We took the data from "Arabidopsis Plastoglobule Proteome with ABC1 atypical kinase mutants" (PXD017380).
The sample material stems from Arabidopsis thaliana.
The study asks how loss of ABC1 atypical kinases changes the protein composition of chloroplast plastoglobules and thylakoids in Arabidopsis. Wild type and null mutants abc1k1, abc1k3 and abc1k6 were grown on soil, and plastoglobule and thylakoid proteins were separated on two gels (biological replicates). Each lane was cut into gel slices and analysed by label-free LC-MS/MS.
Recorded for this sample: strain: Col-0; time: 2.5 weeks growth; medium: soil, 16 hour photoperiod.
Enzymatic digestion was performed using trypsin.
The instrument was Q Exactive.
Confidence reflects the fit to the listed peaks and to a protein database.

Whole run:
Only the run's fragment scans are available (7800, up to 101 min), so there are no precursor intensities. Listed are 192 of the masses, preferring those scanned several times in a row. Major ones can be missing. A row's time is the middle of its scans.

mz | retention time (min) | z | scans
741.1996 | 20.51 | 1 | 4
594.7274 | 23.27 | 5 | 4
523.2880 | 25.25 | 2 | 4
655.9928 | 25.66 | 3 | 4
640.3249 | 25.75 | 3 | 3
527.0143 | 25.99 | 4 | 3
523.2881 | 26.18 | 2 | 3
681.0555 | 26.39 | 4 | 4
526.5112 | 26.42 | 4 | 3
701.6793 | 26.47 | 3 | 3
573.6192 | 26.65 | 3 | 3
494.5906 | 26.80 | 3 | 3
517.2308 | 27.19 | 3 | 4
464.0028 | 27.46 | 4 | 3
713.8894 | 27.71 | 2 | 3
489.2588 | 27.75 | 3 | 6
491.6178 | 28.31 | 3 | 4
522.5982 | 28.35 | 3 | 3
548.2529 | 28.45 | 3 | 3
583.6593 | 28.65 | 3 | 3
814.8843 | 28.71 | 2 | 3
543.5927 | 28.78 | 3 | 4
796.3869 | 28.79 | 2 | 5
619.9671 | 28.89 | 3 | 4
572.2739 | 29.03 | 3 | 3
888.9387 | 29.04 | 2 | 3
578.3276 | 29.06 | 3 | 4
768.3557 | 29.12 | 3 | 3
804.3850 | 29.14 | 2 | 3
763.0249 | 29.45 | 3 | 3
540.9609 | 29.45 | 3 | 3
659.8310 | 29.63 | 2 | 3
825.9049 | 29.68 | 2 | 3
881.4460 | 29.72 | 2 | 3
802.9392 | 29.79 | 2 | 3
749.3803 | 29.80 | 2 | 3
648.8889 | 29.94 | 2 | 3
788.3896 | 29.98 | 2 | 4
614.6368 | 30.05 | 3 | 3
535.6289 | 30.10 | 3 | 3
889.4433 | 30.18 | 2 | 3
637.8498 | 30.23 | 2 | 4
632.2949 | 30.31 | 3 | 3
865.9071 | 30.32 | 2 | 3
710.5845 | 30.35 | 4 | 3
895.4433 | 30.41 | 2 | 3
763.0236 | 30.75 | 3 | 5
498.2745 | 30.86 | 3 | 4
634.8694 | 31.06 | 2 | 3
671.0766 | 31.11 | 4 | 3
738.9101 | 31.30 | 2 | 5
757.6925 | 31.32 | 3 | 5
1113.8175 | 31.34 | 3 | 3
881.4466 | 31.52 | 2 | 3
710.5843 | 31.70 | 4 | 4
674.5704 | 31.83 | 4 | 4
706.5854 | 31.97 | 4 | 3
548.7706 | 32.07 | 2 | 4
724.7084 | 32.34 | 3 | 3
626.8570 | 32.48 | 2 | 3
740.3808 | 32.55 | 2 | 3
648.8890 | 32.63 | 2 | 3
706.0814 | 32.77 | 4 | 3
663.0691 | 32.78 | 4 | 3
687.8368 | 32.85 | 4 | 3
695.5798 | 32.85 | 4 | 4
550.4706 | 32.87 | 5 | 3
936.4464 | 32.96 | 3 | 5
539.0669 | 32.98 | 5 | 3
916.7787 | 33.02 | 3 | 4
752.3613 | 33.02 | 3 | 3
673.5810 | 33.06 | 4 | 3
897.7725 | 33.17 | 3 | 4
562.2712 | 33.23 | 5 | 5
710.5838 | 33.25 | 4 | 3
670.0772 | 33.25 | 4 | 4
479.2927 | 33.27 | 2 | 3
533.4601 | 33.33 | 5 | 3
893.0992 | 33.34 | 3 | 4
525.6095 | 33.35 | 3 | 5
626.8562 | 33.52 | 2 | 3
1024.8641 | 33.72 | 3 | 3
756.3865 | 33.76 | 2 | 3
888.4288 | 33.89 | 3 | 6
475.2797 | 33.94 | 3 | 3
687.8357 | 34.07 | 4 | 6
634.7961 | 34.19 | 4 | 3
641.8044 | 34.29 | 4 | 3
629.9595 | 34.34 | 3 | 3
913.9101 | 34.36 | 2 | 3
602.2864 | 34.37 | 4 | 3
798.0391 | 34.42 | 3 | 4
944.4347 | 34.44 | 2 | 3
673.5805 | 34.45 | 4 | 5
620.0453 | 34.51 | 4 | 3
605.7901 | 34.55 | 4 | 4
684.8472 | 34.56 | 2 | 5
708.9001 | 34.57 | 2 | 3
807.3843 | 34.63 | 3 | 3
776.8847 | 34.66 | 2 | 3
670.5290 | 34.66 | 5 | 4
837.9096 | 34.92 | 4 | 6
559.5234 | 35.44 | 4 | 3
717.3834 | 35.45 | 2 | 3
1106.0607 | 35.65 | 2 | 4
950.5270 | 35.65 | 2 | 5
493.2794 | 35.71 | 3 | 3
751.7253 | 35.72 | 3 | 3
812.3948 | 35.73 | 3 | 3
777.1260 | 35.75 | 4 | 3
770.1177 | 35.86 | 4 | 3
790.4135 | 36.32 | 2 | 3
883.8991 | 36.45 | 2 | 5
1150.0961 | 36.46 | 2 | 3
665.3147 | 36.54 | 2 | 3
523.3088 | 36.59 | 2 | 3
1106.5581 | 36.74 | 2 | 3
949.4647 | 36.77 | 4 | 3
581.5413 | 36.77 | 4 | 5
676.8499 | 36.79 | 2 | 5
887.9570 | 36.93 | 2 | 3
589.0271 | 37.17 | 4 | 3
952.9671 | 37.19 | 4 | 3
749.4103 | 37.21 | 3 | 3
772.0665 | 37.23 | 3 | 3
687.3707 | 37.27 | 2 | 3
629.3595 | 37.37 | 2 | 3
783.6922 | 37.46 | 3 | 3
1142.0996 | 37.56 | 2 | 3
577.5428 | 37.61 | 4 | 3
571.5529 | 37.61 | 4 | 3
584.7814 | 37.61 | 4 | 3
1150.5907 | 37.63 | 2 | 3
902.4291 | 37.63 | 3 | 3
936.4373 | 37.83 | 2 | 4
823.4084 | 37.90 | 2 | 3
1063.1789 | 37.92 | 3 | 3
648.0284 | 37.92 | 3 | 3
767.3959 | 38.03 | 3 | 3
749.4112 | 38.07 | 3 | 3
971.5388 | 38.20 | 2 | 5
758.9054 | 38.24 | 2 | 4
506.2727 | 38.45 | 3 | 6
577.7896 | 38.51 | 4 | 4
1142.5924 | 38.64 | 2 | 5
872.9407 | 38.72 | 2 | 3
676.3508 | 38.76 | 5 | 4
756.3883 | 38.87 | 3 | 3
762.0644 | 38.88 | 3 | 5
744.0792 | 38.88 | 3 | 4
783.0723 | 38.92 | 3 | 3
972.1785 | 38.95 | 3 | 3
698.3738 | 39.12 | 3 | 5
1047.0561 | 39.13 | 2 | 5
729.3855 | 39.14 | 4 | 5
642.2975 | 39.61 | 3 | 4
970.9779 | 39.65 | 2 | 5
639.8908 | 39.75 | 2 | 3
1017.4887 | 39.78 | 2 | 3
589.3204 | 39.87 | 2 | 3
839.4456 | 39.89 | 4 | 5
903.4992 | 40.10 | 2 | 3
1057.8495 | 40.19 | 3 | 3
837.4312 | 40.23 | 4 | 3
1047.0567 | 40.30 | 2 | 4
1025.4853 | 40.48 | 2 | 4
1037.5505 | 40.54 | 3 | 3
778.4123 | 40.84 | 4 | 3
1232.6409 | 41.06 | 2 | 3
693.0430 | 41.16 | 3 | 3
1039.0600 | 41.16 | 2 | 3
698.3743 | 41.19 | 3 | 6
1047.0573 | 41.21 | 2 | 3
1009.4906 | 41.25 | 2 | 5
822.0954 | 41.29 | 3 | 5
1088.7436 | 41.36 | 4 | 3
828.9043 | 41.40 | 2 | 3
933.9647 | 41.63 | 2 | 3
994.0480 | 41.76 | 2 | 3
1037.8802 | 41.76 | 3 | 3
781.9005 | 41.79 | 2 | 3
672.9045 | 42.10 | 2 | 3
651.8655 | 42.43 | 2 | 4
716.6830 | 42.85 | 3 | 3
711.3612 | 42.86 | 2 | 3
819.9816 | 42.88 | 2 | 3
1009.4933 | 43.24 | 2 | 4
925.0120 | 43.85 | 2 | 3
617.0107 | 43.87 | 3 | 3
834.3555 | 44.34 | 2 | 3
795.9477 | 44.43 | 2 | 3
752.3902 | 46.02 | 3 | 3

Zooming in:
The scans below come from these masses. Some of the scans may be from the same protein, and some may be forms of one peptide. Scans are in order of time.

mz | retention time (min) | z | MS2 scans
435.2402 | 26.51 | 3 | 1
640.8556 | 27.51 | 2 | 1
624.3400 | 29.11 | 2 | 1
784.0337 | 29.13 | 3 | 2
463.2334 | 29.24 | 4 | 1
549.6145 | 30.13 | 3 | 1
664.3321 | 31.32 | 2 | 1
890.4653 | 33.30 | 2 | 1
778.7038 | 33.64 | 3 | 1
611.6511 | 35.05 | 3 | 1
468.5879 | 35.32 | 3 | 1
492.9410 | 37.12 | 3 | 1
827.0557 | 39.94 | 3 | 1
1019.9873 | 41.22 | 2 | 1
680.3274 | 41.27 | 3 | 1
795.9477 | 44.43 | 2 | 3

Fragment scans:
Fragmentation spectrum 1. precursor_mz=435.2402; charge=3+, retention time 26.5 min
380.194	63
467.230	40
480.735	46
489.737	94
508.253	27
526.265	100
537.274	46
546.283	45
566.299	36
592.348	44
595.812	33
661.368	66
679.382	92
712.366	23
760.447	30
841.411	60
What each peak is: y5+ = 526.265 | y7+ +SV = 712.366 | y8+ +E = 841.411 | y9++ +H = 489.737 | y10++ +L = 546.283 | y11++ +V = 595.812 | b5+ = 592.348 | b6+ +S = 679.382 | y5-H2O+ = 508.253 | y9-H2O++ = 480.735 | y10-H2O++ = 537.274 | b6-H2O+ = 661.368 | int LHE = 380.194 | int LHES = 467.230
Match: LVLHESVTATPH [99%]

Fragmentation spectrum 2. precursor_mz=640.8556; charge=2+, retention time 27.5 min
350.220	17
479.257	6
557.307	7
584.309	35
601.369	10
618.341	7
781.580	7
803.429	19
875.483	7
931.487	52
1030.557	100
What each peak is: y5+ = 601.369 | y7+ +SD = 803.429 | y8+ +Q = 931.487 | y9+ +V = 1030.557 | y10++ +H = 584.309 | b3+ +IHV = 350.220
Match: IHVQSDAILER [99%]

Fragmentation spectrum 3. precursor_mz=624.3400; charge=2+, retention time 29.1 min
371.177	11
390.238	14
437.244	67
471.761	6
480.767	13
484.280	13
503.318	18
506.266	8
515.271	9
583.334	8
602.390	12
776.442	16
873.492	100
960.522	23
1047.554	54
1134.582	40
What each peak is: y4+ = 390.238 | y5+ +L = 503.318 | y6+ +V = 602.390 | y7+ +C[Propionamide] = 776.442 | y8+ +P = 873.492 | y8++ = 437.244 | y9+ +S = 960.522 | y9++ = 480.767 | y10+ +S = 1047.554 | y11+ +S = 1134.582 | y9-H2O++ = 471.761 | y10-H2O++ = 515.271 | int PC[Propionamide]V = 371.177 | int PC[Propionamide]VLV = 583.334
Match: LSSSPC[Propionamide]VLVSGK [90%]

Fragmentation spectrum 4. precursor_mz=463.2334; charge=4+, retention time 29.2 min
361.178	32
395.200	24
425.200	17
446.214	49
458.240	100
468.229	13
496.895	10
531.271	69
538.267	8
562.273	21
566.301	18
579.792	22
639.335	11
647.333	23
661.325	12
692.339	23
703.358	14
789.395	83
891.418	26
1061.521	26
What each peak is: y4+ = 458.240 | y6+ +YA = 692.339 | y7+ +P = 789.395 | y7++ = 395.200 | b10+ = 1061.521 | b10++ = 531.271 | b11++ +P = 579.792 | b12++ +Y = 661.325 | int GMHV = 425.200
Match: GLGMHVITHDPYAPADR [90%]

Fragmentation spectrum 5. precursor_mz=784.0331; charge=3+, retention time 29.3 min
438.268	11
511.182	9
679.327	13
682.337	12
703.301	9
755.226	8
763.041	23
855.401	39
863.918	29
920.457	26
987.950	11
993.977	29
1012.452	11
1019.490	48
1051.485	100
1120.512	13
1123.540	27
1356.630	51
What each peak is: y3+ +YKK = 438.268 | y5+ +ED = 682.337 | y11+ = 1356.630 | y14++ +QEI = 863.918 | y15++ +I = 920.457 | y16++ +M[Oxidation] = 993.977 | y17++ +D = 1051.485 | b4+ = 511.182 | y9-NH3+ = 1123.540 | y14-NH3++ = 855.401 | y17-CH4SO++ = 1019.490
Match: TFDM[Oxidation]IQEISESENKEDYKK [90%]

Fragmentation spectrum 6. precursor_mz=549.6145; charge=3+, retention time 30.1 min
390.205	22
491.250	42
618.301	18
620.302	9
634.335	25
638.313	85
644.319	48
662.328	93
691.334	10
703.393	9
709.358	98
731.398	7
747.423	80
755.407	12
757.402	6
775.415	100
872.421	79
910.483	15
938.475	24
What each peak is: y3+ +NEK = 390.205 | y4+ +T = 491.250 | y5+ +F = 638.313 | y6+ +A = 709.358 | y7+ +Y = 872.421 | b6+ = 662.328 | b7+ +I = 775.415 | b8+ +Y = 938.475 | y5-H2O+ = 620.302 | b6-H2O+ = 644.319 | b7-H2O+ = 757.402 | a6+ = 634.335 | a7+ = 747.423 | a8+ = 910.483
Match: YRPSGTIYAFTNEK [90%]

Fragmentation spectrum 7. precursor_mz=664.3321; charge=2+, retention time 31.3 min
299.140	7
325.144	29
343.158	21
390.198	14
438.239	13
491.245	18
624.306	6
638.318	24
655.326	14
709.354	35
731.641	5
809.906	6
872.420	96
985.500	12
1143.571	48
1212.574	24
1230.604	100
Relative to scan 6, the neutral mass is about 319.17 Da lighter. Shared peaks include that scan's y3+, y4+, y5+, y6+ and y7+. Shifted by that mass: scan 6's b6+ to 343.158 (b4+ here).
What each peak is: y3+ +NEK = 390.198 | y4+ +T = 491.245 | y5+ +F = 638.318 | y6+ +A = 709.354 | y7+ +Y = 872.420 | y8+ +I = 985.500 | y10+ +GT = 1143.571 | y11+ +S = 1230.604 | b4+ = 343.158 | y11-H2O+ = 1212.574 | b5-H2O+ = 438.239 | p-H2O++ = 655.326
Match: PSGTIYAFTNEK [99%]

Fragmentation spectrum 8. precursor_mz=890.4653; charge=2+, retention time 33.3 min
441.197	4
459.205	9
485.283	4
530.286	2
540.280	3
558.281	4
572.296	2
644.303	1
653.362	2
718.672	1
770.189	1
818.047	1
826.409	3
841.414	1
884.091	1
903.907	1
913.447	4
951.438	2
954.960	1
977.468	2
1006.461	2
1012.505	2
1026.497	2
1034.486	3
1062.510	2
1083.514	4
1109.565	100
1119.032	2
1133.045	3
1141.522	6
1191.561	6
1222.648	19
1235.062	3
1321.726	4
What each peak is: y4+ = 485.283 | y7+ +PED = 826.409 | y8+ +S = 913.447 | y9+ +V = 1012.505 | y10+ +P = 1109.565 | y11+ +I = 1222.648 | y12+ +V = 1321.726 | b4+ = 459.205 | b5+ +V = 558.281 | b4-H2O+ = 441.197 | b6-H2O+ = 653.362 | a5+ = 530.286
Match: VETEVIPVSPEDVPNR [90%]

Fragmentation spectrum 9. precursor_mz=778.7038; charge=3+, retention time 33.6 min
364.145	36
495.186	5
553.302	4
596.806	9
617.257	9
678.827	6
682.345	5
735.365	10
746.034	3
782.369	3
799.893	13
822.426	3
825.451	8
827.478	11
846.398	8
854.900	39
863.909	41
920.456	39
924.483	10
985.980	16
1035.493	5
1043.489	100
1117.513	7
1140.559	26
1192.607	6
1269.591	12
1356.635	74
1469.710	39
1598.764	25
Compared with scan 5, this peptide measures about 15.99 Da lighter. Shared peaks include that scan's y5+, y11+, y14++ and y15++. Moved by the same mass, divided by the ion's charge: that scan's b4+ to 495.186, y16++ to 985.980, y17++ to 1043.489.
What each peak is: y4+ = 553.302 | y5+ +E = 682.345 | y7+ +NK = 924.483 | y9+ +SE = 1140.559 | y10+ +E = 1269.591 | y11+ +S = 1356.635 | y11++ = 678.827 | y12+ +I = 1469.710 | y12++ = 735.365 | y13+ +E = 1598.764 | y13++ = 799.893 | y14++ +Q = 863.909 | y15++ +I = 920.456 | y16++ +M = 985.980 | y17++ +D = 1043.489 | b4+ = 495.186 | y14-H2O++ = 854.900
Match: TFDMIQEISESENKEDYKK [99%]

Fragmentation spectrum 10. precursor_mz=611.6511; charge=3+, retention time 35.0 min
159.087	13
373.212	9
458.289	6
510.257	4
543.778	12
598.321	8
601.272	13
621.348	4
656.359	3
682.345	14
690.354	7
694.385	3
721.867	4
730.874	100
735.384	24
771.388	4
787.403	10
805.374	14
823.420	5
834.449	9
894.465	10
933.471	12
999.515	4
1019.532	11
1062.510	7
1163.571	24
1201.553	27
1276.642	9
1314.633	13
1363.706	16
What each peak is: y5+ = 690.354 | y6+ +D = 805.374 | y7+ +K = 933.471 | y8+ +E = 1062.510 | y9+ +T = 1163.571 | y10+ +I = 1276.642 | y11+ +S = 1363.706 | y11++ = 682.345 | y12++ +P = 730.874 | y13++ +L = 787.403 | b4+ = 373.212 | y12-H2O++ = 721.867
Match: SATLPSITEKDWEDIK [99%]

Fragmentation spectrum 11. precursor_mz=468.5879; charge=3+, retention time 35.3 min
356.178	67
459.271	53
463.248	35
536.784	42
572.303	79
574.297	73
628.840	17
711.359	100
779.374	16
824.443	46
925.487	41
What each peak is: y5+ = 459.271 | y6+ +D = 574.297 | y7+ +H = 711.359 | y7++ = 356.178 | y8+ +L = 824.443 | y9+ +T = 925.487 | y9++ = 463.248 | y10++ +F = 536.784 | y11++ +A = 572.303 | y12++ +L = 628.840
Match: FLAFTLHDGIGGR [99%]

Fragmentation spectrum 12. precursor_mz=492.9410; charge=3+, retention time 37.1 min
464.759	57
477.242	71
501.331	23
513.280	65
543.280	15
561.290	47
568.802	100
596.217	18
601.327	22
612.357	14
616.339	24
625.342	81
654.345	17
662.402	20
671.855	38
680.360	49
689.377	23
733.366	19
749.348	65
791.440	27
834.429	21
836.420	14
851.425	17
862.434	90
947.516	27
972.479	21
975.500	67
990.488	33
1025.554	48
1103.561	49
What each peak is: y4+ = 501.331 | y5+ +E[Cation:Al] = 654.345 | y10++ = 568.802 | y11++ +L = 625.342 | y12++ +Q = 689.377 | y7-H2O+ = 851.425 | y11-H2O++ = 616.339 | y12-H2O++ = 680.360
Match: VQLPGLSQELLQK + an aluminium ion in place of three protons (+23.958 Da) (site open) [40%]

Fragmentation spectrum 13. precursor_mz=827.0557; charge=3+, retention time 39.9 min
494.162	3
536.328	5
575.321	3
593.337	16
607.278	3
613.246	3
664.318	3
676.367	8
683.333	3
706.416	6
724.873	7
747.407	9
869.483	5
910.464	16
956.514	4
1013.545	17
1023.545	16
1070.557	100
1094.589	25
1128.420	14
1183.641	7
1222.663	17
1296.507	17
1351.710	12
What each peak is: y5+ = 593.337 | y6+ +L = 706.416 | y7+ +Y = 869.483 | y8+ +S = 956.514 | y9+ +G = 1013.545 | y10+ +G = 1070.557 | y11+ +I = 1183.641 | y13+ +PA = 1351.710 | y13++ = 676.367 | b11+ = 1128.420 | b13+ +PA = 1296.507 | y5-H2O+ = 575.321 | y14-H2O++ = 724.873
Match: AFTADESSGM[Oxidation]DPAIGGSYLGFIEK [90%]
Further peaks fit a co-eluting peptide: FGPEQALYATAESLR, 2+, precursor 826.92. Ions: y7+ = 747.407 | y8+ = 910.464 | y9+ = 1023.545 | y10+ = 1094.589

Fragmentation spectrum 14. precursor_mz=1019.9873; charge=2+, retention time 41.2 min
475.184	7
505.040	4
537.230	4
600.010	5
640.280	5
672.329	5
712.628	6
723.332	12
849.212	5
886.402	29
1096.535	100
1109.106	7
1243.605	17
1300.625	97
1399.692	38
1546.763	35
What each peak is: y5+ = 723.332 | y6+ +Y = 886.402 | y8+ +PI = 1096.535 | y9+ +F = 1243.605 | y10+ +G = 1300.625 | y11+ +V = 1399.692 | y12+ +F = 1546.763 | b5+ = 640.280
Match: NYSQFVGFPIYTW[Dioxidation]QEK [35%]

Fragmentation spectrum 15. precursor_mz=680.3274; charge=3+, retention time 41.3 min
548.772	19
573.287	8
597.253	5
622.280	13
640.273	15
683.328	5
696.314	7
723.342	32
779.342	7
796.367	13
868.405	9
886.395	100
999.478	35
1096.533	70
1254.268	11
What each peak is: y4+ = 622.280 | y5+ +T = 723.342 | y6+ +Y = 886.395 | y7+ +I = 999.478 | y8+ +P = 1096.533 | y8++ = 548.772 | b5+ = 640.273 | b7+ +VG = 796.367 | b7-NH3+ = 779.342
Match: NYSQFVGFPIYTW[Dioxidation]QEK [40%]

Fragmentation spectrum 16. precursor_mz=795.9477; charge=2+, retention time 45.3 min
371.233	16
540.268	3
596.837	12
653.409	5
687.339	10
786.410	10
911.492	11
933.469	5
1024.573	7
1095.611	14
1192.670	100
What each peak is: y5+ = 653.409 | y7+ +EE = 911.492 | y8+ +I = 1024.573 | y9+ +A = 1095.611 | y10+ +P = 1192.670 | y10++ = 596.837 | int PAIEE = 540.268 | int PAIEEF = 687.339
Match: IGDIPAIEEFVFLK [90%]

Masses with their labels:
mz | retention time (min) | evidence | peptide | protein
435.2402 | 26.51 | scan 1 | LVLHESVTATPH | PGDH3
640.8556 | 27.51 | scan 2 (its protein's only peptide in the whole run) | IHVQSDAILER | Alkaline/neutral invertase (A0A5S9WMG8) (rests on one peptide)
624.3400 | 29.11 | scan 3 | LSSSPC[Propionamide]VLVSGK | HSP90-5 (or a close relative)
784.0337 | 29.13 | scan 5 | TFDM[Oxidation]IQEISESENKEDYKK | HSP90-5
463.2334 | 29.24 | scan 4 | GLGMHVITHDPYAPADR | PGDH3
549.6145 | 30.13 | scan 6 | YRPSGTIYAFTNEK | PKP2
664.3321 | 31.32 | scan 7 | PSGTIYAFTNEK | PKP2
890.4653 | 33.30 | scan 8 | VETEVIPVSPEDVPNR | PKP2
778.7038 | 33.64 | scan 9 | TFDMIQEISESENKEDYKK | HSP90-5
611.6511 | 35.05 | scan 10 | SATLPSITEKDWEDIK | PKP2
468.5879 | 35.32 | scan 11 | FLAFTLHDGIGGR | ISA3
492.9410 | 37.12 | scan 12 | VQLPGLSQELLQK plus an aluminium ion in place of three protons (+23.958 Da), site not determined (only a guess) | FTSH2 (or a close relative), if the peptide is right
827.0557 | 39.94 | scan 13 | AFTADESSGM[Oxidation]DPAIGGSYLGFIEK | ISA3
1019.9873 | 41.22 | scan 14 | NYSQFVGFPIYTW[Dioxidation]QEK (only a guess) | HSP90-5, if the peptide is right
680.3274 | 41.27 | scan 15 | NYSQFVGFPIYTW[Dioxidation]QEK (only a guess) | HSP90-5, if the peptide is right
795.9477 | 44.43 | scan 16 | IGDIPAIEEFVFLK | PGDH3

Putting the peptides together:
- Scans 1, 4 and 16: 3 peptides of D-3-phosphoglycerate dehydrogenase 3, chloroplastic (PGDH3, Q9LT69). These scans cover residues 206-222, 313-324 and 574-587 of its 588 residues.
- Scans 3, 5 and 9: 2 peptides of Heat shock protein 90-5, chloroplastic (HSP90-5, Q9SIF2). These scans cover residues 461-479 and 633-644 of its 780 residues. 1 of the peptides could also come from a close relative. Scans 14 and 15 may belong here too.
- Scans 6, 7, 8 and 10: 4 peptides of Plastidial pyruvate kinase 2 (PKP2, Q9FLW9). These scans cover residues 67-82, 270-285 and 496-509 of its 579 residues.
- Scans 11 and 13: 2 peptides of Isoamylase 3, chloroplastic (ISA3, Q9M0S5). These scans cover residues 245-268 and 687-699 of its 764 residues.